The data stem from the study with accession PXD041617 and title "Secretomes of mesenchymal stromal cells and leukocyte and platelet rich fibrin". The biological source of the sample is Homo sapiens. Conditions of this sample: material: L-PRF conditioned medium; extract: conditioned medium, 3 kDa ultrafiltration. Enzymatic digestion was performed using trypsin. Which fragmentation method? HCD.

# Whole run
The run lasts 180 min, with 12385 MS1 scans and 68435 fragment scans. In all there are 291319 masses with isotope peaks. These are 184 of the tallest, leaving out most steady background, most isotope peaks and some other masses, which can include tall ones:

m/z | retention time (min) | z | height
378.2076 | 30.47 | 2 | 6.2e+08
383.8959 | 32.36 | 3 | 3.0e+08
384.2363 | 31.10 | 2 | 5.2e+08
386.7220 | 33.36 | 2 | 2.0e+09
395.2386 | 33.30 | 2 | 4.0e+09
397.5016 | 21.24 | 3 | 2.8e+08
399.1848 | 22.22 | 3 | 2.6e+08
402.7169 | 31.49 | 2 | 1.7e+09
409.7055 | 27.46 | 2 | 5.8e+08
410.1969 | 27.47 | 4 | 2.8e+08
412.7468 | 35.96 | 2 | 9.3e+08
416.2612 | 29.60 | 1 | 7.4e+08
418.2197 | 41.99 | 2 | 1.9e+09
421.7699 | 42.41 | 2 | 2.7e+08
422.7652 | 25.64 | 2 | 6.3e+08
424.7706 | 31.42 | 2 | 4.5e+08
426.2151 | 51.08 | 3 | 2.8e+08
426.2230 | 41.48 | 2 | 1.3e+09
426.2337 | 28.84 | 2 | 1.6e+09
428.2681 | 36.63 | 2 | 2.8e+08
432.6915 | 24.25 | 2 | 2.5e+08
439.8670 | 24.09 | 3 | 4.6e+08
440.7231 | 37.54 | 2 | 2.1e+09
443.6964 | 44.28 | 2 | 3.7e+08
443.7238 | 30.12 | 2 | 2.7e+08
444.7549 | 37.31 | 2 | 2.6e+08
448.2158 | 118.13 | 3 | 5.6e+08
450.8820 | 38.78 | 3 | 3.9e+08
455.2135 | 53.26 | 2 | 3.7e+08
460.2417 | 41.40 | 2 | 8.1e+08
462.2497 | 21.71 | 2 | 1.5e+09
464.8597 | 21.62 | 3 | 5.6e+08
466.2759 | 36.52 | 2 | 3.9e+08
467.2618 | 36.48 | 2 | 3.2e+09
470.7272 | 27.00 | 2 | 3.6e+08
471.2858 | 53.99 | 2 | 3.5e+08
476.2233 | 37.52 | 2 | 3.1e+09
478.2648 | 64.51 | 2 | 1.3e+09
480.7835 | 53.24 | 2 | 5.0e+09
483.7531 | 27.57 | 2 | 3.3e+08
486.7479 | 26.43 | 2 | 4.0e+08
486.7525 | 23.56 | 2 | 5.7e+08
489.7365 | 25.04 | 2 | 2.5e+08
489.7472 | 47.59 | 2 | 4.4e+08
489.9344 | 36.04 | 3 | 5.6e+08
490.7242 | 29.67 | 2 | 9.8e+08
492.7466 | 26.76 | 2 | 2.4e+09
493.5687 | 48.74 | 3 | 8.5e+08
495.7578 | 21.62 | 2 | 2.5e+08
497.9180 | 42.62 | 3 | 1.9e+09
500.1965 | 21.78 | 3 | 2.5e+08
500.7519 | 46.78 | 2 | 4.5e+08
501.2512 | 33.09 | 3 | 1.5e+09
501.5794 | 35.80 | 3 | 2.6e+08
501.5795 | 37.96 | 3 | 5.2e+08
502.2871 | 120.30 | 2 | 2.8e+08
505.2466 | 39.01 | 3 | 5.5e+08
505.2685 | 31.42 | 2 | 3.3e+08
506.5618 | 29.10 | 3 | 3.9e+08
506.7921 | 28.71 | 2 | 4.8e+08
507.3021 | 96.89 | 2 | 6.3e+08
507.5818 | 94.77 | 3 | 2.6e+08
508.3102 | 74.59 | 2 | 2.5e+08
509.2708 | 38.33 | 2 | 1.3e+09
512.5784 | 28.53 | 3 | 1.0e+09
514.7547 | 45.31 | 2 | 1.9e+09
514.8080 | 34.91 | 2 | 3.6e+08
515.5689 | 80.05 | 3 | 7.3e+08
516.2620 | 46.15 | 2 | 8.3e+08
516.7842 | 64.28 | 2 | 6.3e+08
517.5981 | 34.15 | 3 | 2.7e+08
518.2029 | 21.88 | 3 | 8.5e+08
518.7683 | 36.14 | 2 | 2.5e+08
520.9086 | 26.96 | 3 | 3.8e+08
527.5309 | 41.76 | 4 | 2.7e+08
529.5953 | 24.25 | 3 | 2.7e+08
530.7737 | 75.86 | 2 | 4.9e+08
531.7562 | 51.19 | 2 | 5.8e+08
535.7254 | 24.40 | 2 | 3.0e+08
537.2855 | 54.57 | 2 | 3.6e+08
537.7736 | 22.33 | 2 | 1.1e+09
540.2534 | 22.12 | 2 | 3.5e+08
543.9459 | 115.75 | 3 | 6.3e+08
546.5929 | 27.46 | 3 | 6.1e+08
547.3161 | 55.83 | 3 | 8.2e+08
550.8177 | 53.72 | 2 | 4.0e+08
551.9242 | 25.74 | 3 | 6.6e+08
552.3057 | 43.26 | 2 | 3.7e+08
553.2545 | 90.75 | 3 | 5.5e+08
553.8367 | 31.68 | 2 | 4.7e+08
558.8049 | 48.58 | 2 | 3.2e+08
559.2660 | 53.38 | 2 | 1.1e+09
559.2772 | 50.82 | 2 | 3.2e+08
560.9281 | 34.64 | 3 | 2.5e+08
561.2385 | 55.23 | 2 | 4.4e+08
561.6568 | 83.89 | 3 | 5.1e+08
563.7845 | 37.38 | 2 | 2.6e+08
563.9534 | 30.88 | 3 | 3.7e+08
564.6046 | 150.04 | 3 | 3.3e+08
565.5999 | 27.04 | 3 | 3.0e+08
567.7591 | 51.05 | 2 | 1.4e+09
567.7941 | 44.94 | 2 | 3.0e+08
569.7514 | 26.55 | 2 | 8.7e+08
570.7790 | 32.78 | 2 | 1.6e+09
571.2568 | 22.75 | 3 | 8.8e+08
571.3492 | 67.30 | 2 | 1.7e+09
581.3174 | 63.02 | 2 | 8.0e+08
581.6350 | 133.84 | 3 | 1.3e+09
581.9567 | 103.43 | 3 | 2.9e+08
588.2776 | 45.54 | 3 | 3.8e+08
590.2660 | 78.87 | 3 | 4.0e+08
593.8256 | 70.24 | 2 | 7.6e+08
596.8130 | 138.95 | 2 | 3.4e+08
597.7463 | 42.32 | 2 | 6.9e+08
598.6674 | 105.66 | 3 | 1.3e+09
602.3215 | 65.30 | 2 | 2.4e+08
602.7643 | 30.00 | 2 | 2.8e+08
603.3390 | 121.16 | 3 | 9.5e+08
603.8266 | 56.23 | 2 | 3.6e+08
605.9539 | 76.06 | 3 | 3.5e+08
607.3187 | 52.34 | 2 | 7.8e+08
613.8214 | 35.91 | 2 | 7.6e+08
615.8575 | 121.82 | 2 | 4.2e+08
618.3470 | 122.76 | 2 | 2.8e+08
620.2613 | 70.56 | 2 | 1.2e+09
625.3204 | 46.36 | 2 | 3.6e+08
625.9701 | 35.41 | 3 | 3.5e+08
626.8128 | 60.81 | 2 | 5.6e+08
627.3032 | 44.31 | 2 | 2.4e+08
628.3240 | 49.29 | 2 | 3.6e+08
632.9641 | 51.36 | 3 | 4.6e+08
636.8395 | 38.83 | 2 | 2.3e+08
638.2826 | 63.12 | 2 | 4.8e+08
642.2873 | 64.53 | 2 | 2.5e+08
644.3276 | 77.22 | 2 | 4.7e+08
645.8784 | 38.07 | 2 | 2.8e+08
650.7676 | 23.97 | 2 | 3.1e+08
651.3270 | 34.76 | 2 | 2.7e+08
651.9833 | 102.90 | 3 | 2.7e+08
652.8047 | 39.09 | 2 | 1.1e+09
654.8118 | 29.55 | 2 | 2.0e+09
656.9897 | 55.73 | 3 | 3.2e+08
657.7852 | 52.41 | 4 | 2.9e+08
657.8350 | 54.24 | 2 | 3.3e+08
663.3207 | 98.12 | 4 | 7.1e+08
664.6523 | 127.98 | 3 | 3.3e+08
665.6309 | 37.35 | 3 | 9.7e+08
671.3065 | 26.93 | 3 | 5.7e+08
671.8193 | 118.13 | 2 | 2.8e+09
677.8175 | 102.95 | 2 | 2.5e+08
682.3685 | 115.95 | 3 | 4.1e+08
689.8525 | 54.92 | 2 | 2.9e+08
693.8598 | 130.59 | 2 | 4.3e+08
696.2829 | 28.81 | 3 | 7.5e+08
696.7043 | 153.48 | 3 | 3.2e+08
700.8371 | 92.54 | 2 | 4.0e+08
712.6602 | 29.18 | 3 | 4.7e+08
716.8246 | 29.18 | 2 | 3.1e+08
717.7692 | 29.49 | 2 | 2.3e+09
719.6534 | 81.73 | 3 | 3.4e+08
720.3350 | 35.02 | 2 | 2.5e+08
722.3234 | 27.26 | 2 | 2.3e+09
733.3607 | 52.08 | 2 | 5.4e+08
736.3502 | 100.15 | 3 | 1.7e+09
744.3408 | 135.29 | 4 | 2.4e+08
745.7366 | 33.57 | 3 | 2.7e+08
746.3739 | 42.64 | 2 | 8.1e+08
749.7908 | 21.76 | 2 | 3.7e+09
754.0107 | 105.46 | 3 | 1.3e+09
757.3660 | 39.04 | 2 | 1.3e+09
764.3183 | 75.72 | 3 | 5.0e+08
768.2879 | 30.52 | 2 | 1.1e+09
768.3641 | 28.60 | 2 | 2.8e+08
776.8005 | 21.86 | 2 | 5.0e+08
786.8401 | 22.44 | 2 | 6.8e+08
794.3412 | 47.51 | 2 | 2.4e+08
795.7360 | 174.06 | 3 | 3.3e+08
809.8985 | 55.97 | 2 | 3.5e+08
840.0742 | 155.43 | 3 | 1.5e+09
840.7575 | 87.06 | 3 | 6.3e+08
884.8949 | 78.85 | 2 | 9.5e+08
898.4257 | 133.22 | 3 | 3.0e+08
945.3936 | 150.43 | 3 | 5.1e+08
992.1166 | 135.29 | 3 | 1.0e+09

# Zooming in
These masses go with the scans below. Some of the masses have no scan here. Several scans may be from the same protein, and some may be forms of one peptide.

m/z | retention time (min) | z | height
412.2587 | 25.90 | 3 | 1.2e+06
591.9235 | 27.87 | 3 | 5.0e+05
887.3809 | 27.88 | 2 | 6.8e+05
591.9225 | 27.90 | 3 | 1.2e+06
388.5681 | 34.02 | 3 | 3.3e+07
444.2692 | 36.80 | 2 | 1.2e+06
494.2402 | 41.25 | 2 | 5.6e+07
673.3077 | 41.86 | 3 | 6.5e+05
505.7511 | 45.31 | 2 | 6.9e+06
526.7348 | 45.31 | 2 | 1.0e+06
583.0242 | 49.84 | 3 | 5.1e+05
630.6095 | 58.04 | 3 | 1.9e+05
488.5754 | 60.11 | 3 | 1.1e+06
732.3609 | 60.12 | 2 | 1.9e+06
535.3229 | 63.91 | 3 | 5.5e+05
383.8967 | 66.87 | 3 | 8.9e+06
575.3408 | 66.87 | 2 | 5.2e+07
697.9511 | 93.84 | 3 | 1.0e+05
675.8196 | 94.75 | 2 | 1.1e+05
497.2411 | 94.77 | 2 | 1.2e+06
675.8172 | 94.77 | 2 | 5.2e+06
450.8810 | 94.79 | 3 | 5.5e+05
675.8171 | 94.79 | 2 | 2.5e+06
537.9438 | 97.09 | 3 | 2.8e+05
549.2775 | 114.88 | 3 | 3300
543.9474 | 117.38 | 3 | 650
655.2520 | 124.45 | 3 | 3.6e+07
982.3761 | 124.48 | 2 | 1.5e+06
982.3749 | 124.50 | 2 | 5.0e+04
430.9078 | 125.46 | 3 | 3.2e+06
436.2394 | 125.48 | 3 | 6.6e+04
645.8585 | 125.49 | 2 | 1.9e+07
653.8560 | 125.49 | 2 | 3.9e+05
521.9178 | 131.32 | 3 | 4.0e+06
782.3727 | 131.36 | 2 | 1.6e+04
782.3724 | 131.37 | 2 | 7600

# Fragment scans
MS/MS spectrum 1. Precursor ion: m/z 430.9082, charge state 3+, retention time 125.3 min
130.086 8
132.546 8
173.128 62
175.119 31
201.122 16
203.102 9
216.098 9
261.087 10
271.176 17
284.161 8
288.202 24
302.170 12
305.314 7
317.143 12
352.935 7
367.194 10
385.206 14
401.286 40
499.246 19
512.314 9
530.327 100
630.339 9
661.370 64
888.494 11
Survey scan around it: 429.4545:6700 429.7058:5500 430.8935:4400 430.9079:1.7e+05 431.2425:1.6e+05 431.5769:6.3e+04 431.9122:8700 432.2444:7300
Fragment annotation:
y1+: 175.119
y2+: 288.202
y3+: 401.286
y4+: 530.327
y5+: 661.370
y7+: 888.494
b2+: 201.122
b3+: 302.170
b6+: 630.339
y2-NH3+: 271.176
y4-H2O+: 512.314
b3-H2O+: 284.161
b4-H2O+: 385.206
b5-H2O+: 499.246
a2+: 173.128
internal-TT: 203.102
internal-TN: 216.098
internal-ME: 261.087
internal-TTN: 317.143
Top hit: SLTTNIMEILR (99%)

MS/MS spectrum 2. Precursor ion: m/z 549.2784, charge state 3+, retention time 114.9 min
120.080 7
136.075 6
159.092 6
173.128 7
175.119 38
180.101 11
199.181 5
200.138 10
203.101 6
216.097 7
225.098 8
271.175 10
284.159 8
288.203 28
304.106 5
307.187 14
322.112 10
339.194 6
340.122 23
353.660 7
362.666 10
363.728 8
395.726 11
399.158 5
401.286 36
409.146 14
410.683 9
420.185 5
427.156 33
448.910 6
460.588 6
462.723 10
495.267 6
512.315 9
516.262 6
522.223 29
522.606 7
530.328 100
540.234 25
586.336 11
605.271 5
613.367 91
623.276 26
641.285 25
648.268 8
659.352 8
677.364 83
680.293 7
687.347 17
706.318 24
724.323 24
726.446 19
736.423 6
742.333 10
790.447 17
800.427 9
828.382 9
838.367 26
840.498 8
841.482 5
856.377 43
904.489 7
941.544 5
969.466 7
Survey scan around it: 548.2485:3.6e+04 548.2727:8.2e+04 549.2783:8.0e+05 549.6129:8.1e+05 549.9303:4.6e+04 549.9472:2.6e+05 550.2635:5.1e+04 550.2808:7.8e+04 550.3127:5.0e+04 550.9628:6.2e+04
Compared with scan 1, the neutral mass is about 355.11 Da heavier. Shared peaks include that scan's y1+, y2+, y3+ and y4+.
Fragment annotation:
y1+: 175.119
y2+: 288.203
y3+: 401.286
y4+: 530.328
y5+: 677.364
y6+: 790.447
y6++: 395.726
y7+: 904.489
b3+: 340.122
b4+: 427.156
b5+: 540.234
b6+: 641.285
b7+: 742.333
b8+: 856.377
b9+: 969.466
b11++: 623.276
y2-NH3+: 271.175
y4-H2O+: 512.315
y5-CH4SO+: 613.367
y5-H2O+: 659.352
y6-CH4SO+: 726.446
y6-CH4SO++: 363.728
y7-CH4SO+: 840.498
y8-CH4SO+: 941.544
b3-H2O+: 322.112
b4-H2O+: 409.146
b5-H2O+: 522.223
b7-H2O+: 724.323
b7-H2O++: 362.666
b8-H2O+: 838.367
a4+: 399.158
a8+: 828.382
internal-TT: 203.101
internal-TN: 216.097
internal-SH: 225.098
Top hit: DSHSLTTNIM(+15.99)EILR (99%)

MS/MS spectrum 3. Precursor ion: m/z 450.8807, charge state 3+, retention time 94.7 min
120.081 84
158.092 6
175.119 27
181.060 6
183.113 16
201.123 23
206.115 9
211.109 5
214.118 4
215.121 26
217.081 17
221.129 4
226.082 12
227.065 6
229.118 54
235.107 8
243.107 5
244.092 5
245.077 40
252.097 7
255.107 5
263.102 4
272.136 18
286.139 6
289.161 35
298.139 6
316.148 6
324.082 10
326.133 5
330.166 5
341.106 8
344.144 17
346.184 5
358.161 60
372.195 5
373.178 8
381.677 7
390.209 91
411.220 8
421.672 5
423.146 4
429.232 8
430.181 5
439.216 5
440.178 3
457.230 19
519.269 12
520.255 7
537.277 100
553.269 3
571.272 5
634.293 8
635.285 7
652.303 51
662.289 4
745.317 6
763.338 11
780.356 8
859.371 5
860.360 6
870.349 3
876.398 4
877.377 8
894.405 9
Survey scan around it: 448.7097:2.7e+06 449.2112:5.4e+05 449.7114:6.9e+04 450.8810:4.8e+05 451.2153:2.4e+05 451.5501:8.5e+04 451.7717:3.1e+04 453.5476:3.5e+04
Fragment annotation:
y1+: 175.119
y2+: 289.161
y3+: 390.209
y4+: 537.277
y5+: 652.303
y6+: 780.356
y7+: 894.405
b2+: 229.118
b3+: 358.161
b4+: 457.230
b5+: 571.272
y1-NH3+: 158.092
y2-NH3+: 272.136
y3-H2O+: 372.195
y4-H2O+: 519.269
y4-NH3+: 520.255
y5-H2O+: 634.293
y6-NH3+: 763.338
y6-H2O++: 381.677
y7-H2O+: 876.398
y7-NH3+: 877.377
b2-H2O+: 211.109
b4-H2O+: 439.216
a2+: 201.123
a3+: 330.166
a4+: 429.232
internal-VN: 214.118
internal-DE-CO: 217.081
internal-DE-H2O: 227.065
internal-DF-CO: 235.107
internal-NQ: 243.107
internal-QD: 244.092
internal-DE: 245.077
internal-DF: 263.102
internal-DEV-H2O: 326.133
internal-DEV: 344.144
imm. F: 120.081
Top hit: IDEVNQDFTNR (99%)

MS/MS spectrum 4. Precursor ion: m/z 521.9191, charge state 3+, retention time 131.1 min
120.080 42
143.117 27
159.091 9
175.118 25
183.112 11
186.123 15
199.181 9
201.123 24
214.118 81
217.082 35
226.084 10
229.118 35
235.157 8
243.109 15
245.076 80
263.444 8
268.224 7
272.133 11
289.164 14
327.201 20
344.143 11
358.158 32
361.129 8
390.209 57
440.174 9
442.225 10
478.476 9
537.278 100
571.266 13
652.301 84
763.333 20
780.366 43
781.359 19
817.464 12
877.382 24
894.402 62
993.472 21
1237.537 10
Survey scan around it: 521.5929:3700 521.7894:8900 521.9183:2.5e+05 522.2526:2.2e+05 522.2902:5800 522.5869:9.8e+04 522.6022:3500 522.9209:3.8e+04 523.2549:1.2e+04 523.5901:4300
Relative to scan 3, the neutral mass is about 213.12 Da heavier. Recurring here: scan 3's y1+, y2+, y3+, y4+, y5+, y6+ and y7+. Shifted by that mass: scan 3's b2+ to 442.225 (b4+ here), b3+ to 571.266 (b5+ here).
Fragment annotation:
y1+: 175.118
y2+: 289.164
y3+: 390.209
y4+: 537.278
y5+: 652.301
y6+: 780.366
y7+: 894.402
y8+: 993.472
y10+: 1237.537
b2+: 214.118
b3+: 327.201
b4+: 442.225
b5+: 571.266
y2-NH3+: 272.133
y6-NH3+: 763.333
y7-NH3+: 877.382
a2+: 186.123
internal-ID-CO: 201.123
internal-DE-CO: 217.082
internal-ID: 229.118
internal-NQ: 243.109
internal-DE: 245.076
internal-DEV: 344.143
internal-IDE: 358.158
imm. F: 120.080
Top hit: (+43.01)-GLIDEVNQDFTNR (85%)

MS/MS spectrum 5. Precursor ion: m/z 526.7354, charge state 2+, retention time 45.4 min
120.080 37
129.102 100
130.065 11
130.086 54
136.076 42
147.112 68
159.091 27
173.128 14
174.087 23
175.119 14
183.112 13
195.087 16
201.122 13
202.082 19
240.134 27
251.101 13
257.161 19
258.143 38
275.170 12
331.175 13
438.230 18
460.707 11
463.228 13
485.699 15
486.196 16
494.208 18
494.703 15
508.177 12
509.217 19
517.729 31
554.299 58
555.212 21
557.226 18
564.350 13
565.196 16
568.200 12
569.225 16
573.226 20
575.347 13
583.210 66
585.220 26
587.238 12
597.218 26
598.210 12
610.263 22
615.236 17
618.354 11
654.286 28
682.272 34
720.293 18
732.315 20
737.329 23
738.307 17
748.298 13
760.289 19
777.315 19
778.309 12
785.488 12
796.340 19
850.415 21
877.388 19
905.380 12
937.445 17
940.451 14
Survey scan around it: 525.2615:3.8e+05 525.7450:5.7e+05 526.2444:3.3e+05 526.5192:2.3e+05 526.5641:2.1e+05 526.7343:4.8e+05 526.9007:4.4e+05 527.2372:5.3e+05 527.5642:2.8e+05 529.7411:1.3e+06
Fragment annotation:
y1+: 147.112
y2+: 275.170
y3+: 438.230
y5+: 738.307
b2+: 202.082
b5+: 615.236
b6+: 778.309
y1-H2O+: 129.102
y1-NH3+: 130.086
y2-H2O+: 257.161
y2-NH3+: 258.143
y4-H2O+: 573.226
y5-H2O+: 720.293
y7-H2O++: 460.707
b5-H2O+: 597.218
b5-NH3+: 598.210
b6-H2O+: 760.289
a2+: 174.087
a5+: 587.238
p-H2O++: 517.729
imm. F: 120.080
imm. Y: 136.076
Top hit: NSLFEYQK and an aluminium ion in place of three protons (+23.958 Da), position not fixed by the fragments (90%)

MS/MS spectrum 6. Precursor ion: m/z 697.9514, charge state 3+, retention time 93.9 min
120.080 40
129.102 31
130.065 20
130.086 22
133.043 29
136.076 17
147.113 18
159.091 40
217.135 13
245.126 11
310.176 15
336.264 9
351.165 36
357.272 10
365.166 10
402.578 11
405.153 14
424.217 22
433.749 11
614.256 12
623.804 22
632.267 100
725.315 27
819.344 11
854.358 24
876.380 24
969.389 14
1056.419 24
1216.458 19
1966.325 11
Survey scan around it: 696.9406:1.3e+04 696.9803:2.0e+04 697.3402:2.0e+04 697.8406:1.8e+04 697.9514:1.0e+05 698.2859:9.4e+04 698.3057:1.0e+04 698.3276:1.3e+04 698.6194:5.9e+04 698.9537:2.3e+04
Fragment annotation:
y1+: 147.113
y2+: 310.176
y3+: 424.217
y5+: 725.315
y6+: 854.358
y7+: 969.389
y8+: 1056.419
y9+: 1216.458
b5+: 632.267
b6++: 365.166
b7+: 876.380
y1-H2O+: 129.102
y1-NH3+: 130.086
b5-H2O+: 614.256
internal-PF: 245.126
imm. F: 120.080
imm. C(cam): 133.043
imm. Y: 136.076
imm. W: 159.091
Top hit: KDSDWPFC(+57.02)SDEDWNYK (99%)

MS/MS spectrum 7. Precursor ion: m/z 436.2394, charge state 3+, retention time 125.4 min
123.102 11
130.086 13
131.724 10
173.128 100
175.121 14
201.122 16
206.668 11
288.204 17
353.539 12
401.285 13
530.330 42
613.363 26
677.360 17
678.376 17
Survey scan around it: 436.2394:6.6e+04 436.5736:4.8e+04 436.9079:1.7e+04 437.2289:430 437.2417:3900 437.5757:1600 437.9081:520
Compared with scan 1, the neutral mass is about 15.99 Da heavier. Shared peaks include that scan's b2+, y1+, y2+, y3+ and y4+. Moved by the same mass: that scan's y5+ to 677.360.
Fragment annotation:
y1+: 175.121
y2+: 288.204
y3+: 401.285
y4+: 530.330
y5+: 677.360
b2+: 201.122
y5-CH4SO+: 613.363
a2+: 173.128
Top hit: SLTTNIM(+15.99)EILR (99%)

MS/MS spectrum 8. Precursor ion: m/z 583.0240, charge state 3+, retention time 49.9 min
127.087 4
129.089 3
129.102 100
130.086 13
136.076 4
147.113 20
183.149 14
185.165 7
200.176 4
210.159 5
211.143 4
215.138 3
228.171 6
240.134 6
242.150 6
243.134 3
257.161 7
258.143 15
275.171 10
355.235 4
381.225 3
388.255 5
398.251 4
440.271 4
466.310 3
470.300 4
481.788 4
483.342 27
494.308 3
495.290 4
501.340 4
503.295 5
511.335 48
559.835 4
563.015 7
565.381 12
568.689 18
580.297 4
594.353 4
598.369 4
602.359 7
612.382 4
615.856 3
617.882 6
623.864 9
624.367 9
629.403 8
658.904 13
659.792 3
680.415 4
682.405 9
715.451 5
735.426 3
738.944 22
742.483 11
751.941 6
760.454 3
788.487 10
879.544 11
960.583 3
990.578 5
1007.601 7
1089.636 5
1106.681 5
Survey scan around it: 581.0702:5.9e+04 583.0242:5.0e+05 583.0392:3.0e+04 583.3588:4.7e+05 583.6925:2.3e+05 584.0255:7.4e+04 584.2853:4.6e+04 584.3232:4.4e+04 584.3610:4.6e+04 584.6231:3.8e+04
Fragment annotation:
y1+: 147.113
y2+: 275.171
y3+: 388.255
y4+: 501.340
y5+: 629.403
y6+: 742.483
y7+: 879.544
y7++: 440.271
y8+: 1007.601
y9+: 1106.681
y12++: 760.454
b2+: 228.171
b4+: 470.300
b8++: 503.295
b9++: 559.835
b10++: 623.864
b11++: 680.415
y1-H2O+: 129.102
y1-NH3+: 130.086
y2-H2O+: 257.161
y2-NH3+: 258.143
y5-NH3+: 612.382
y8-NH3+: 990.578
y9-NH3+: 1089.636
y12-NH3++: 751.941
b2-H2O+: 210.159
b2-NH3+: 211.143
b5-NH3+: 624.367
a2+: 200.176
internal-IQL: 355.235
Top hit: KVIEK(+43.01)VQHIQLLQK (70%); else (+43.01)-KVIEKVQHIQLLQK (10%)
Too few site-determining ions to place the modification firmly.

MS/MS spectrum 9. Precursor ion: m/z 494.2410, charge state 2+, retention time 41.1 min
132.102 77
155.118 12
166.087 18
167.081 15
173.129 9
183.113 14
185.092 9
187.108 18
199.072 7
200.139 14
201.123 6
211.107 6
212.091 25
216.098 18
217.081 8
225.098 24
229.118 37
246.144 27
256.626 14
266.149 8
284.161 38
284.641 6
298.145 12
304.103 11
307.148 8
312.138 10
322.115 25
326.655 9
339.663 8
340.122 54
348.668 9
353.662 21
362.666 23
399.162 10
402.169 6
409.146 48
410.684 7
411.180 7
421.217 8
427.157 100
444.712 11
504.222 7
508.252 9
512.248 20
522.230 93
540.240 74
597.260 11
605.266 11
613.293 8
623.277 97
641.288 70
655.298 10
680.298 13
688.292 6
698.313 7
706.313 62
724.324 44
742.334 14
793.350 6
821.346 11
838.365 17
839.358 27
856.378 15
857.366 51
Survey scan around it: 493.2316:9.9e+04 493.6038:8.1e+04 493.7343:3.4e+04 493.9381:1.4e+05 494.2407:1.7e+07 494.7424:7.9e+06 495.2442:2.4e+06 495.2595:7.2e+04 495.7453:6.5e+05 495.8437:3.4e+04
Against scan 2, the neutral mass is about 658.35 Da lighter. Shared peaks include scan 2's b3+, b4+, b5+, b6+, b7+ and b8+. Moved by the same mass: scan 2's y6+ to 132.102 (y1+ here), y7+ to 246.144 (y2+ here).
Fragment annotation:
y1+: 132.102
y2+: 246.144
b3+: 340.122
b4+: 427.157
b5+: 540.240
b6+: 641.288
b7+: 742.334
b8+: 856.378
y2-NH3+: 229.118
b3-H2O+: 322.115
b4-H2O+: 409.146
b5-H2O+: 522.230
b6-H2O+: 623.277
b7-H2O+: 724.324
b7-H2O++: 362.666
b8-H2O+: 838.365
b8-NH3+: 839.358
a4+: 399.162
a5+: 512.248
a6+: 613.293
internal-SL-CO: 173.129
internal-SL-H2O: 183.113
internal-SL: 201.123
internal-TN: 216.098
internal-SH: 225.098
Top hit: DSHSLTTNI (99%)

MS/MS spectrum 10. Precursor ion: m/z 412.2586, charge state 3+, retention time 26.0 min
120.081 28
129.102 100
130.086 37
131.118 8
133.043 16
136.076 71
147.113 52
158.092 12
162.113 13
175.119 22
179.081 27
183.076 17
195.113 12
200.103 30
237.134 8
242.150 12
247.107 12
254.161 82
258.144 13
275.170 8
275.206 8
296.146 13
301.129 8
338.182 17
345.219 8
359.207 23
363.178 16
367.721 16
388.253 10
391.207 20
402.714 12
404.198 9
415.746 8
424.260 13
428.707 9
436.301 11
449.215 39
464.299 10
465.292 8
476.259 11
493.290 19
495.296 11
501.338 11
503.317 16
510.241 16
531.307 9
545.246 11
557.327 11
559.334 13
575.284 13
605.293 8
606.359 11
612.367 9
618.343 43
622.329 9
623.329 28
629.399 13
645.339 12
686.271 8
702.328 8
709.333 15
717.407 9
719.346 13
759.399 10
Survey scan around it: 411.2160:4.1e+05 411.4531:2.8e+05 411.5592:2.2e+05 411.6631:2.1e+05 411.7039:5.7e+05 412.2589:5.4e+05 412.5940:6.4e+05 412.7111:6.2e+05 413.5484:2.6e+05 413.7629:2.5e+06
Fragment annotation:
y1+: 147.113
y2+: 275.170
y3+: 388.253
y4+: 501.338
y5+: 629.399
b4+: 493.290
b6++: 367.721
b7++: 424.260
y1-H2O+: 129.102
y1-NH3+: 130.086
y2-NH3+: 258.144
y5-NH3+: 612.367
b4-NH3+: 476.259
b6-NH3+: 717.407
b6-NH3++: 359.207
b7-NH3++: 415.746
a4+: 465.292
Top hit: KVQHIQLLQK (99%)

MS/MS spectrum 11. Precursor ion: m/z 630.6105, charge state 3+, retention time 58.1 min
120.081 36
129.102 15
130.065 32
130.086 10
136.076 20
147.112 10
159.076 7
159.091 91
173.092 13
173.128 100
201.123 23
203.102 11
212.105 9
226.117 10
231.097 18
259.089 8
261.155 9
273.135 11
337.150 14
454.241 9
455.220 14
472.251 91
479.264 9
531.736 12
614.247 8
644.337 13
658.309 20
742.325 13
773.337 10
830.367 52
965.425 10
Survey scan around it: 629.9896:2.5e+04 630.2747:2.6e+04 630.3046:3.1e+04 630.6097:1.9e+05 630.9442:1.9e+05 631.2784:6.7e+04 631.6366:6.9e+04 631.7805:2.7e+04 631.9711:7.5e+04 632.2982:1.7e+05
Fragment annotation:
y1+: 147.112
y2+: 261.155
y4+: 472.251
y6+: 658.309
y7+: 773.337
y8+: 830.367
b2+: 201.123
y1-H2O+: 129.102
y1-NH3+: 130.086
y4-H2O+: 454.241
y4-NH3+: 455.220
b7-H2O+: 742.325
a2+: 173.128
internal-TE-CO: 203.102
internal-TE: 231.097
imm. W: 159.091
Top hit: SLTEEAENWGDGEPNNK (90%)

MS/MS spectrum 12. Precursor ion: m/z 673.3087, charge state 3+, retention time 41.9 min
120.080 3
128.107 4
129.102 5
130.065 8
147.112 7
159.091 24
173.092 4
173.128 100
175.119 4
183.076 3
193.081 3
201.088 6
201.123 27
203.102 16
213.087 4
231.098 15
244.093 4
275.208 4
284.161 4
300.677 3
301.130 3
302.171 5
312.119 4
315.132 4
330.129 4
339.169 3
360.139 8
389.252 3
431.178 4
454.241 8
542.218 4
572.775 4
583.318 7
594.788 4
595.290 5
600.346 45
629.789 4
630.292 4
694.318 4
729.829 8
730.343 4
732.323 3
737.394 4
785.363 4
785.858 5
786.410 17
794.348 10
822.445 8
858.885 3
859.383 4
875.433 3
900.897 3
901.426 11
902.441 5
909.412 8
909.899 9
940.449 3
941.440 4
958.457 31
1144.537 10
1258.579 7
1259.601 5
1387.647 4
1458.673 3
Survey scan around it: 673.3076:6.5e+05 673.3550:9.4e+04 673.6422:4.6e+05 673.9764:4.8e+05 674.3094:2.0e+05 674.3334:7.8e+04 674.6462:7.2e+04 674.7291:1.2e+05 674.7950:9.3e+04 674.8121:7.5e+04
Compared with scan 11, the neutral mass is about 128.09 Da heavier. The peaks in common include scan 11's b2+ and y1+. Moved by the same mass: scan 11's y2+ to 389.252 (y3+ here), y4+ to 600.346 (y5+ here), y6+ to 786.410 (y7+ here), y7+ to 901.426 (y8+ here), y8+ to 958.457 (y9+ here).
Fragment annotation:
y1+: 147.112
y2+: 275.208
y3+: 389.252
y5+: 600.346
y5++: 300.677
y7+: 786.410
y8+: 901.426
y9+: 958.457
y10+: 1144.537
y10++: 572.775
y11+: 1258.579
y11++: 629.789
y12+: 1387.647
y12++: 694.318
y13+: 1458.673
y13++: 729.829
y14++: 794.348
y15++: 858.885
y16++: 909.412
b2+: 201.123
b3+: 302.171
y1-H2O+: 129.102
y5-NH3+: 583.318
y9-H2O+: 940.449
y9-NH3+: 941.440
y14-H2O++: 785.363
y16-NH3++: 900.897
b3-H2O+: 284.161
a2+: 173.128
internal-EA-CO: 173.092
internal-EA-H2O: 183.076
internal-EA: 201.088
internal-TE-CO: 203.102
internal-TE-H2O: 213.087
internal-TE: 231.098
internal-EN: 244.093
internal-NW: 301.130
internal-EEA-H2O: 312.119
internal-AEN: 315.132
internal-EEA: 330.129
internal-TEE: 360.139
internal-TEEA: 431.178
internal-PNNK: 454.241
imm. W: 159.091
y11++ M+1: 630.292
y14-H2O++ M+1: 785.858
y15++ M+1: 859.383
Top hit: SLTEEAENWGDGEPNNKK (99%)

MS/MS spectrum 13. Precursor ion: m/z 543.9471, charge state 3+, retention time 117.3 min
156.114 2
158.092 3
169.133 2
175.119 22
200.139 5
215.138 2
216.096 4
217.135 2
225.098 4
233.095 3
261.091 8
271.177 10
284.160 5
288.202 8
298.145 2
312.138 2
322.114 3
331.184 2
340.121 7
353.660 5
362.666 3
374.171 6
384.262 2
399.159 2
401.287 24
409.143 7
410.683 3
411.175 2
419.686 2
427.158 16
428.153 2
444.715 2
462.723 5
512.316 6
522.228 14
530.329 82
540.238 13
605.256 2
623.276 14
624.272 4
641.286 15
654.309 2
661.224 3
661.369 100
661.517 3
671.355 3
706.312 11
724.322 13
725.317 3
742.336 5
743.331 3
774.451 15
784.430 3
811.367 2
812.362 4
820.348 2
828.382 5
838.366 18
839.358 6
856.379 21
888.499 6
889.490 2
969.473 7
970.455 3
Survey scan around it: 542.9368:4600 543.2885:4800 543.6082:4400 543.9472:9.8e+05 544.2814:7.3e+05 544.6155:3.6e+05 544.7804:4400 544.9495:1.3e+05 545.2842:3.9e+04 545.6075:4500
Relative to scan 2, the neutral mass is about 15.99 Da lighter. Shared peaks include that scan's b6+, b7+, b8+, b9+, y1+, y2+, y3+ and y4+. Moved by the same mass: that scan's y5+ to 661.369, y6+ to 774.451, y7+ to 888.499.
Fragment annotation:
y1+: 175.119
y2+: 288.202
y3+: 401.287
y4+: 530.329
y5+: 661.369
y5++: 331.184
y6+: 774.451
y7+: 888.499
b3+: 340.121
b4+: 427.158
b5+: 540.238
b6+: 641.286
b7+: 742.336
b8+: 856.379
b9+: 969.473
y1-NH3+: 158.092
y2-NH3+: 271.177
y3-NH3+: 384.262
y4-H2O+: 512.316
b3-H2O+: 322.114
b4-H2O+: 409.143
b5-H2O+: 522.228
b6-H2O+: 623.276
b6-H2O++: 312.138
b7-H2O+: 724.322
b7-H2O++: 362.666
b8-H2O+: 838.366
b8-NH3+: 839.358
b8-H2O++: 419.686
a4+: 399.159
a8+: 828.382
internal-LT: 215.138
internal-TN: 216.096
internal-SH: 225.098
internal-ME-CO: 233.095
internal-ME: 261.091
internal-IME: 374.171
Top hit: DSHSLTTNIMEILR (99%)

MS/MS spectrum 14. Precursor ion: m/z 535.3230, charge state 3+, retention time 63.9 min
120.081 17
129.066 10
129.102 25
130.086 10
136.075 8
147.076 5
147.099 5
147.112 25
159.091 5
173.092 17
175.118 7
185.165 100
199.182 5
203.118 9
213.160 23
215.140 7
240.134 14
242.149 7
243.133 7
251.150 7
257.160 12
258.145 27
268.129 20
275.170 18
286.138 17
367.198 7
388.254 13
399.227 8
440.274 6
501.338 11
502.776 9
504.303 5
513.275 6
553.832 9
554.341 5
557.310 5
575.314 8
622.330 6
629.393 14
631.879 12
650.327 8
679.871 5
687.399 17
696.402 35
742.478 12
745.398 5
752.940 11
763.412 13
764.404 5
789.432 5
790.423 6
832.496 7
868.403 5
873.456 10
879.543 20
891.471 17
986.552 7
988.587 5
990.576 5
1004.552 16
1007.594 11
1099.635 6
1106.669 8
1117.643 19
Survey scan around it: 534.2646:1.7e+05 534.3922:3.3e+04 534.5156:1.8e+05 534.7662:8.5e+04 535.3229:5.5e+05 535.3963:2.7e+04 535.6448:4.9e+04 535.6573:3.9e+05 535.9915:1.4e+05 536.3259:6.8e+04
Against scan 10, the neutral mass is about 369.19 Da heavier. The peaks in common include scan 10's y1+, y2+, y3+, y4+ and y5+.
Fragment annotation:
y1+: 147.112
y2+: 275.170
y3+: 388.254
y4+: 501.338
y5+: 629.393
y6+: 742.478
y7+: 879.543
y7++: 440.274
y8+: 1007.594
y8++: 504.303
y9+: 1106.669
y9++: 553.832
y10++: 631.879
y11++: 696.402
y12++: 752.940
b2+: 213.160
y1-H2O+: 129.102
y1-NH3+: 130.086
y2-H2O+: 257.160
y2-NH3+: 258.145
y8-NH3+: 990.576
y11-H2O++: 687.399
a2+: 185.165
internal-IE-CO: 215.140
internal-IQ: 242.149
internal-IE: 243.133
internal-HI: 251.150
internal-EK(+27.99)-H2O: 268.129
internal-EK(+27.99): 286.138
Top hit: VIEK(+27.99)VQHIQLLQK (90%)

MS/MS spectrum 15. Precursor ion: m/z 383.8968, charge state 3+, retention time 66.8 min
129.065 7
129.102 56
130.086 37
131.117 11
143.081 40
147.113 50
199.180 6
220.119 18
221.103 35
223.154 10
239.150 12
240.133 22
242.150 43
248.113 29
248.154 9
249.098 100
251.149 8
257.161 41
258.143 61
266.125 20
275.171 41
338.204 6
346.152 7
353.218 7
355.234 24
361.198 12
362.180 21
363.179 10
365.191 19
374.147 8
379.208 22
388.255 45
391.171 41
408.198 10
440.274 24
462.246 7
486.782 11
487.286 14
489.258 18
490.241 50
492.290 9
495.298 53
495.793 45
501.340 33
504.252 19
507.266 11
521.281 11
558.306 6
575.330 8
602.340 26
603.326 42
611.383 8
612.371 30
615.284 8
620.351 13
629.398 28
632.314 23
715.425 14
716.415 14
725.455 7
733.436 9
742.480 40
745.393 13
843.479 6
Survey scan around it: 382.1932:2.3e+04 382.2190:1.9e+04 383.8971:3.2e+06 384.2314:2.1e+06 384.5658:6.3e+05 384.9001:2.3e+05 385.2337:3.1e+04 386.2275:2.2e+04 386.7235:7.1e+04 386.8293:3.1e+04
Compared with scan 10, the neutral mass is about 85.09 Da lighter. The peaks in common include scan 10's y1+, y2+, y3+, y4+ and y5+. Moved by the same mass: scan 10's b4+ to 408.198 (b3+ here).
Fragment annotation:
y1+: 147.113
y2+: 275.171
y3+: 388.255
y4+: 501.340
y5+: 629.398
y6+: 742.480
y7++: 440.274
b1+: 143.081
b3+: 408.198
b4+: 521.281
y1-H2O+: 129.102
y1-NH3+: 130.086
y2-H2O+: 257.161
y2-NH3+: 258.143
y5-NH3+: 612.371
y6-NH3+: 725.455
y8-NH3++: 495.793
b3-NH3+: 391.171
b4-NH3+: 504.252
b5-NH3+: 632.314
b6-NH3+: 745.393
internal-HI-CO: 223.154
internal-IQ: 242.150
internal-HI: 251.149
internal-QH: 266.125
internal-IQL: 355.234
internal-QHI: 379.208
internal-HIQL: 492.290
internal-QHIQ: 507.266
Top hit: (+43.01)-VQHIQLLQK (85%)

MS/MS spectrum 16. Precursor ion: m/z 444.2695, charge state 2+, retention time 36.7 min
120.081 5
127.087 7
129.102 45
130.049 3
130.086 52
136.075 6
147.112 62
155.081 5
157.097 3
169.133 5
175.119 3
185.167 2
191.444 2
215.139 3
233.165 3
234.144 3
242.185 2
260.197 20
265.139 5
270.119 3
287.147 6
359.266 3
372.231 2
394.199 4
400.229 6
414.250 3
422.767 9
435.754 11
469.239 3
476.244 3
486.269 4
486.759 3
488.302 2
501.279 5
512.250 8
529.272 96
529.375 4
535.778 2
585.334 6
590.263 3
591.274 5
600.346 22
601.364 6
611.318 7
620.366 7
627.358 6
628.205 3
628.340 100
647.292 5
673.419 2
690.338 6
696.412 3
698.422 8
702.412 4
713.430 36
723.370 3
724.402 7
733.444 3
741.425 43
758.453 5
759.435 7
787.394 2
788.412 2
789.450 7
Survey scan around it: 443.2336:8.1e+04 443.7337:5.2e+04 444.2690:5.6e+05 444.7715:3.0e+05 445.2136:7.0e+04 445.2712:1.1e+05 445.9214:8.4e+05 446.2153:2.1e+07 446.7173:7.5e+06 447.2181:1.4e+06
Fragment annotation:
y1+: 147.112
y2+: 260.197
y3+: 359.266
y4+: 488.302
b2+: 287.147
b3+: 400.229
b4+: 529.272
b4++: 265.139
b5+: 628.340
b6+: 741.425
y1-H2O+: 129.102
y1-NH3+: 130.086
y2-H2O+: 242.185
b2-NH3+: 270.119
b4-NH3+: 512.250
b5-NH3+: 611.318
b6-NH3+: 724.402
a3+: 372.231
a4+: 501.279
a5+: 600.346
a6+: 713.430
p-NH3++: 435.754
Top hit: (+43.01)-SRIEVLK (80%)

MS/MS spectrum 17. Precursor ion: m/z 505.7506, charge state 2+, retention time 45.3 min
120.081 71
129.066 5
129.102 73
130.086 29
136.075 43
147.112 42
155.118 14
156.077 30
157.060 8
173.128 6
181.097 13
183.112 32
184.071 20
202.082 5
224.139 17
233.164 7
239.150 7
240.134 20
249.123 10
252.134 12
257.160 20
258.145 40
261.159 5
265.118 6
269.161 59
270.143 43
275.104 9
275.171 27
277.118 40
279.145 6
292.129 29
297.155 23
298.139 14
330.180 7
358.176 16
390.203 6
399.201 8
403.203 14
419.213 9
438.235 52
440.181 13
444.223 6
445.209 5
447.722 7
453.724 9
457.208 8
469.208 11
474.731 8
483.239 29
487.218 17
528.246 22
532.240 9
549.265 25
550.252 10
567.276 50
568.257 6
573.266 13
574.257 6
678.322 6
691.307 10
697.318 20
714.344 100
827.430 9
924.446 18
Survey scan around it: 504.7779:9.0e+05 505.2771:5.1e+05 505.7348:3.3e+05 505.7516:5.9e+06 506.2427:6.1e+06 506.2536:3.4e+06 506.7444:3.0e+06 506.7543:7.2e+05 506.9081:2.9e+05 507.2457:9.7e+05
Relative to scan 5, this peptide measures about 41.97 Da lighter. Recurring here: that scan's y1+, y2+ and y3+. Shifted by that mass: that scan's b5+ to 573.266.
Fragment annotation:
y1+: 147.112
y2+: 275.171
y3+: 438.235
y4+: 567.276
y5+: 714.344
y6+: 827.430
b2+: 184.071
b3+: 297.155
b4+: 444.223
b5+: 573.266
y1-H2O+: 129.102
y1-NH3+: 130.086
y2-H2O+: 257.160
y2-NH3+: 258.145
y4-H2O+: 549.265
y4-NH3+: 550.252
y5-NH3+: 697.318
b3-H2O+: 279.145
a2+: 156.077
a3+: 269.161
internal-S(-18.01)L-CO: 155.118
internal-S(-18.01)L: 183.112
internal-LF-CO: 233.164
internal-FE-CO: 249.123
internal-LF: 261.159
internal-FE: 277.118
internal-YQ: 292.129
internal-S(-18.01)LF: 330.180
internal-LFE: 390.203
internal-FEY: 440.181
imm. F: 120.081
imm. Y: 136.075
Top hit: NS(-18.01)LFEYQK (85%)

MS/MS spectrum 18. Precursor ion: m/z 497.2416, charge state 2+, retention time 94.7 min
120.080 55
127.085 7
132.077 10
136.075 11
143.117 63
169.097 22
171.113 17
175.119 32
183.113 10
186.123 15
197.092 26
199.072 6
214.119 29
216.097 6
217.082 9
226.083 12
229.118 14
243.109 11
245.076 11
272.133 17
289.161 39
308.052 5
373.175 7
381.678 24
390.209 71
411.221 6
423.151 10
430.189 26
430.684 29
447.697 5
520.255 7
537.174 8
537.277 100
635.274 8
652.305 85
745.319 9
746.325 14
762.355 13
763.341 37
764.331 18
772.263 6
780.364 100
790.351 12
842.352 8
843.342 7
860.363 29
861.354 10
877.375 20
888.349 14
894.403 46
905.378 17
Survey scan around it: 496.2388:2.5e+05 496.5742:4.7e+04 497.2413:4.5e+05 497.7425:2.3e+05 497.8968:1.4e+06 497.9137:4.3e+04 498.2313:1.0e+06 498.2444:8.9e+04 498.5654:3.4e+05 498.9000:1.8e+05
Compared with scan 3, this peptide measures about 357.15 Da lighter. The two peak together, so the shorter may have broken off the longer in the ion source. Recurring here: scan 3's y1+, y2+, y3+, y4+, y5+, y6+ and y7+. Shifted by that mass: scan 3's b5+ to 214.119 (b2+ here).
Fragment annotation:
y1+: 175.119
y2+: 289.161
y3+: 390.209
y4+: 537.277
y5+: 652.305
y6+: 780.364
y7+: 894.403
b2+: 214.119
y2-NH3+: 272.133
y4-NH3+: 520.255
y5-NH3+: 635.274
y6-H2O+: 762.355
y6-NH3+: 763.341
y6-H2O++: 381.678
y7-NH3+: 877.375
b2-NH3+: 197.092
a2+: 186.123
internal-TN: 216.097
internal-NQ: 243.109
imm. F: 120.080
Top hit: VNQDFTNR (99%)

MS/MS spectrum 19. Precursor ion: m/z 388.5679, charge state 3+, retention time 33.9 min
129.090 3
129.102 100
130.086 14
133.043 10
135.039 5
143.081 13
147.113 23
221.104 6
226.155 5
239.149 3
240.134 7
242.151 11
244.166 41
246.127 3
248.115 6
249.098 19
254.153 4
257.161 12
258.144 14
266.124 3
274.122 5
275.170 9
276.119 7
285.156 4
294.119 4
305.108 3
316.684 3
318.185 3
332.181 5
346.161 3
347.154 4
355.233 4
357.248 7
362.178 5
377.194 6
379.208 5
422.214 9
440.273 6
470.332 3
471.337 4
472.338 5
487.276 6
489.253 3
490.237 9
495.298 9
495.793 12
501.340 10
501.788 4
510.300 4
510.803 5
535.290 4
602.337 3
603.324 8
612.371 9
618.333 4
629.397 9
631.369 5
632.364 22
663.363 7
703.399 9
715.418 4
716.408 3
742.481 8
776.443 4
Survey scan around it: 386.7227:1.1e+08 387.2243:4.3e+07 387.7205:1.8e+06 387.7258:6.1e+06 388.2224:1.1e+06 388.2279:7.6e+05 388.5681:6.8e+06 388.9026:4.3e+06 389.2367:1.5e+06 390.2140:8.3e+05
Compared with scan 15, the neutral mass is about 14.01 Da heavier. The peaks in common include that scan's y1+, y2+, y4+, y5+, y6+ and y7++. Shifted by that mass: that scan's b3+ to 422.214, b4+ to 535.290.
Fragment annotation:
y1+: 147.113
y2+: 275.170
y4+: 501.340
y5+: 629.397
y6+: 742.481
y7++: 440.273
b2+: 285.156
b3+: 422.214
b4+: 535.290
b5+: 663.363
b5++: 332.181
b6+: 776.443
y1-NH3+: 130.086
y2-NH3+: 258.144
y5-NH3+: 612.371
y8-NH3++: 495.793
a1+: 129.102
a2+: 257.161
internal-IQ: 242.151
internal-QH: 266.124
internal-IQL: 355.233
internal-QHI: 379.208
Top hit: (+57.02)-VQHIQLLQK (70%)

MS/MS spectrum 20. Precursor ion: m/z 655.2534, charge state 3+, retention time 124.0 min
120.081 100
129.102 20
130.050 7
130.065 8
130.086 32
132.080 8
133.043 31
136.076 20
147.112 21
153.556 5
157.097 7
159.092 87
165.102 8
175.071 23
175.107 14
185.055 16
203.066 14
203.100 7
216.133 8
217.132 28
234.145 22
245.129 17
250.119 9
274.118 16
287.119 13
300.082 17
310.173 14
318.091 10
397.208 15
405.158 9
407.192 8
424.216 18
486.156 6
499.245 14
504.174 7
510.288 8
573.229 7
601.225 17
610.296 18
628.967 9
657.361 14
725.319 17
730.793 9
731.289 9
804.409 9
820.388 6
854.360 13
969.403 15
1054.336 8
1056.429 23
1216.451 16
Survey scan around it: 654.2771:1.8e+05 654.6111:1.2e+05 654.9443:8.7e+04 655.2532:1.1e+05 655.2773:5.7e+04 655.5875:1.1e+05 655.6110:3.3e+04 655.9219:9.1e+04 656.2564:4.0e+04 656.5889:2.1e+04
Compared with scan 6, this peptide measures about 128.09 Da lighter. Recurring here: that scan's y1+, y2+, y3+, y5+, y6+, y7+, y8+ and y9+. Moved by the same mass: scan 6's b5+ to 504.174 (b4+ here).
Fragment annotation:
y1+: 147.112
y2+: 310.173
y3+: 424.216
y4+: 610.296
y5+: 725.319
y6+: 854.360
y7+: 969.403
y8+: 1056.429
y9+: 1216.451
y11++: 730.793
b2+: 203.066
b3+: 318.091
b4+: 504.174
b5+: 601.225
y1-H2O+: 129.102
y1-NH3+: 130.086
y3-NH3+: 407.192
b2-H2O+: 185.055
b3-H2O+: 300.082
b4-H2O+: 486.156
a2+: 175.071
a5+: 573.229
internal-PF-CO: 217.132
internal-PF: 245.129
internal-PFC(+57.02): 405.158
imm. F: 120.081
imm. C(cam): 133.043
imm. Y: 136.076
imm. W: 159.092
y11++ M+1: 731.289
Top hit: DSDWPFC(+57.02)SDEDWNYK (99%)

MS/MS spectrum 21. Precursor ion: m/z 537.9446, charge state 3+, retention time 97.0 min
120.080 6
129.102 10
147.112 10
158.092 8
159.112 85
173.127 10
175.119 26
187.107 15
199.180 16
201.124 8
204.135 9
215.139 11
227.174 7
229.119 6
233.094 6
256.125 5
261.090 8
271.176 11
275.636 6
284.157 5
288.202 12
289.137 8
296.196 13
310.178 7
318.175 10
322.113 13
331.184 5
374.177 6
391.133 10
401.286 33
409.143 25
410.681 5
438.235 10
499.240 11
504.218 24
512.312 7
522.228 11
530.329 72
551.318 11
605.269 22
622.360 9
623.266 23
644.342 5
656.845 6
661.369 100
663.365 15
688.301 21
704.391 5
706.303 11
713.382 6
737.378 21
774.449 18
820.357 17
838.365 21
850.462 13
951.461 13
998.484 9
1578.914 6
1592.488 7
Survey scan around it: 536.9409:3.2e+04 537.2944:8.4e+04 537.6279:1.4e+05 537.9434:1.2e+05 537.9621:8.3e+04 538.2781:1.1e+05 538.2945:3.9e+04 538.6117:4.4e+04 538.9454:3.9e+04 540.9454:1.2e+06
Fragment annotation:
y1+: 175.119
y2+: 288.202
y3+: 401.286
y4+: 530.329
y5+: 661.369
y5++: 331.184
y6+: 774.449
b3+: 322.113
b4+: 409.143
b5+: 522.228
b6+: 623.266
b8+: 838.365
b9+: 951.461
y1-NH3+: 158.092
y2-NH3+: 271.176
y4-H2O+: 512.312
y5-NH3+: 644.342
b4-H2O+: 391.133
b5-H2O+: 504.218
b6-H2O+: 605.269
b7-H2O+: 706.303
b8-H2O+: 820.357
b8-H2O++: 410.681
internal-SL-CO: 173.127
internal-IL-CO: 199.180
internal-SL: 201.124
internal-LT: 215.139
internal-IL: 227.174
internal-ME-CO: 233.094
internal-ME: 261.090
Top hit: D(-18.01)SHSLTTNIMEILR (30%); else DS(-18.01)HSLTTNIMEILR (30%); else DSHS(-18.01)LTTNIMEILR (25%)
Too few site-determining ions to place the modification firmly.

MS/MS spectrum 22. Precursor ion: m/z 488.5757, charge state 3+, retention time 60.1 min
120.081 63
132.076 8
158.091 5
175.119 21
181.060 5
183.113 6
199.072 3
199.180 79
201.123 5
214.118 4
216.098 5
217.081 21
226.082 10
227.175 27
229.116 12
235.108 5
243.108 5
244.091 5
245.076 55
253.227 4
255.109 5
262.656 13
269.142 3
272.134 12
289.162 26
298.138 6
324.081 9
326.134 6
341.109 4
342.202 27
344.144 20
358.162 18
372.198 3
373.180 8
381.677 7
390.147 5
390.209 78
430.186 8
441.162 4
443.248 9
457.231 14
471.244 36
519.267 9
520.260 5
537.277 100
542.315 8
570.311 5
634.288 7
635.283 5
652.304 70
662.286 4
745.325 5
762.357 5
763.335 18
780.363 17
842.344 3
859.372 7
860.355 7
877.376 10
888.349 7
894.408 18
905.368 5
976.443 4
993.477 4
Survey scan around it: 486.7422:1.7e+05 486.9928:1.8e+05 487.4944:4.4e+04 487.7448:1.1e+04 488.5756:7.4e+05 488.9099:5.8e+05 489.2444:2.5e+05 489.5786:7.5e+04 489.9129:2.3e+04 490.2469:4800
Compared with scan 3, the neutral mass is about 113.09 Da heavier. Recurring here: scan 3's y1+, y2+, y3+, y4+, y5+, y6+ and y7+. Shifted by that mass: scan 3's b2+ to 342.202 (b3+ here), b3+ to 471.244 (b4+ here), b4+ to 570.311 (b5+ here).
Fragment annotation:
y1+: 175.119
y2+: 289.162
y3+: 390.209
y4+: 537.277
y4++: 269.142
y5+: 652.304
y6+: 780.363
y7+: 894.408
y8+: 993.477
b2+: 227.175
b3+: 342.202
b4+: 471.244
b5+: 570.311
y1-NH3+: 158.091
y2-NH3+: 272.134
y3-H2O+: 372.198
y3-NH3+: 373.180
y4-H2O+: 519.267
y5-H2O+: 634.288
y5-NH3+: 635.283
y6-H2O+: 762.357
y6-NH3+: 763.335
y6-H2O++: 381.677
y7-NH3+: 877.376
y8-NH3+: 976.443
a2+: 199.180
a4+: 443.248
a5+: 542.315
internal-ID-CO: 201.123
internal-VN: 214.118
internal-TN: 216.098
internal-DE-CO: 217.081
internal-ID: 229.116
internal-NQ: 243.108
internal-QD: 244.091
internal-DE: 245.076
internal-DEV-H2O: 326.134
internal-DEV: 344.144
internal-IDE: 358.162
internal-IDEV: 457.231
imm. F: 120.081
Top hit: LIDEVNQDFTNR (99%)

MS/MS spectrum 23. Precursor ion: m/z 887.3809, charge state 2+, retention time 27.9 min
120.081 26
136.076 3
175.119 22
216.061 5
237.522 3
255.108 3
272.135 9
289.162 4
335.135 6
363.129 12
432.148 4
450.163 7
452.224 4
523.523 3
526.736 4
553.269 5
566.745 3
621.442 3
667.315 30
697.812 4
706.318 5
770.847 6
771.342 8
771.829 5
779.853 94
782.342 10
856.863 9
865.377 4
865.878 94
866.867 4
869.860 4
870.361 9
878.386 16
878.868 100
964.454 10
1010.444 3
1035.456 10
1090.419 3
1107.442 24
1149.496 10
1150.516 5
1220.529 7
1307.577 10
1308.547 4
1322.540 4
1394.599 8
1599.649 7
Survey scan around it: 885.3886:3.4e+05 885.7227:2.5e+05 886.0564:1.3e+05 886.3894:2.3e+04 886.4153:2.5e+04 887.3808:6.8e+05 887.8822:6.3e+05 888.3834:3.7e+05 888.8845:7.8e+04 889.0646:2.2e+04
Fragment annotation:
y1+: 175.119
y2+: 289.162
y3+: 452.224
y4+: 553.269
y5+: 667.315
y6+: 782.342
y12++: 706.318
y13++: 779.853
b2+: 216.061
b3+: 363.129
b4+: 450.163
b10+: 1107.442
b12+: 1322.540
b14+: 1599.649
y2-NH3+: 272.135
y8-NH3+: 1035.456
y9-NH3+: 1149.496
y10-NH3+: 1220.529
y11-NH3+: 1307.577
y12-NH3+: 1394.599
y12-NH3++: 697.812
y13-H2O++: 770.847
y13-NH3++: 771.342
b4-H2O+: 432.148
b10-NH3+: 1090.419
a3+: 335.135
p-NH3++: 878.868
imm. F: 120.081
imm. Y: 136.076
Top hit: (+43.01)-GDFSSANNRDNTYNR (85%)

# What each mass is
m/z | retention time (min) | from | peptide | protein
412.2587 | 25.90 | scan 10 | KVQHIQLLQK | FGA
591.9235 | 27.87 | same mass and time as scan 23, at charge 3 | (+43.01)-GDFSSANNRDNTYNR | FGA
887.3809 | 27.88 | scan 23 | (+43.01)-GDFSSANNRDNTYNR | FGA
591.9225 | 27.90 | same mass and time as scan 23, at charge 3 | (+43.01)-GDFSSANNRDNTYNR | FGA
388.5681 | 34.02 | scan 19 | (+57.02)-VQHIQLLQK (uncertain) | FGA, if the peptide is right
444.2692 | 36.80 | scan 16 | (+43.01)-SRIEVLK (uncertain) | FGA, if the peptide is right
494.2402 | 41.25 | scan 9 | DSHSLTTNI | FGA
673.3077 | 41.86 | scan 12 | SLTEEAENWGDGEPNNKK | SELL
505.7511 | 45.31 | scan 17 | NS(-18.01)LFEYQK | FGA
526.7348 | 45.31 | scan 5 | NSLFEYQK + an aluminium ion in place of three protons (+23.958 Da) (site open) | FGA
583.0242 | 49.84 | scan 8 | KVIEK(+43.01)VQHIQLLQK (site uncertain) | FGA
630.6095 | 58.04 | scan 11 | SLTEEAENWGDGEPNNK | SELL
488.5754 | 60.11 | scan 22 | LIDEVNQDFTNR | FGA
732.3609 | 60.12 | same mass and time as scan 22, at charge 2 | LIDEVNQDFTNR | FGA
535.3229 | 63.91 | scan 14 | VIEK(+27.99)VQHIQLLQK | FGA
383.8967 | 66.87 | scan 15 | (+43.01)-VQHIQLLQK | FGA
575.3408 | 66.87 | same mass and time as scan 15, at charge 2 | (+43.01)-VQHIQLLQK | FGA
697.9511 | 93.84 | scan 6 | KDSDWPFC(+57.02)SDEDWNYK | FGA
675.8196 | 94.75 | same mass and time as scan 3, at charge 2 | IDEVNQDFTNR | FGA
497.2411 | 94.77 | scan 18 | VNQDFTNR | FGA
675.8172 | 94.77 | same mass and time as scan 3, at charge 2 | IDEVNQDFTNR | FGA
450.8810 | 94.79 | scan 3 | IDEVNQDFTNR | FGA
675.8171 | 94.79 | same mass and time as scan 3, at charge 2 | IDEVNQDFTNR | FGA
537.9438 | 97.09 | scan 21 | D(-18.01)SHSLTTNIMEILR (site uncertain) | FGA
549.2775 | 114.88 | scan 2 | DSHSLTTNIM(+15.99)EILR | FGA
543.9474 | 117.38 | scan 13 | DSHSLTTNIMEILR | FGA
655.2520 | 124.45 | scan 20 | DSDWPFC(+57.02)SDEDWNYK | FGA
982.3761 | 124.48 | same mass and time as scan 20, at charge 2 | DSDWPFC(+57.02)SDEDWNYK | FGA
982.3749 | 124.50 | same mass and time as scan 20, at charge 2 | DSDWPFC(+57.02)SDEDWNYK | FGA
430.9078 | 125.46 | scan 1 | SLTTNIMEILR | FGA
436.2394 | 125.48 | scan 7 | SLTTNIM(+15.99)EILR | FGA
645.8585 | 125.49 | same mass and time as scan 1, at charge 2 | SLTTNIMEILR | FGA
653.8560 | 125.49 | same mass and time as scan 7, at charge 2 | SLTTNIM(+15.99)EILR | FGA
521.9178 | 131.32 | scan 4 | (+43.01)-GLIDEVNQDFTNR | FGA
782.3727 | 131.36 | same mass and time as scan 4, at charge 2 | (+43.01)-GLIDEVNQDFTNR | FGA
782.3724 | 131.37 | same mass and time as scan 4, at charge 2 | (+43.01)-GLIDEVNQDFTNR | FGA

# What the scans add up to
- Scans 1, 2, 3, 4, 5, 6, 7, 8, 9, 10, 13, 14, 15, 17, 18, 20, 21, 22 and 23: 15 peptides of Fibrinogen alpha chain (FGA, P02671). These scans cover residues 48-63, 72-84, 90-97, 101-129 and 144-157 of its 866 residues. Scans 16 and 19 may belong here too.
- Scans 11 and 12: 2 peptides of L-selectin (SELL, P14151). These scans cover residues 106-123 of its 372 residues.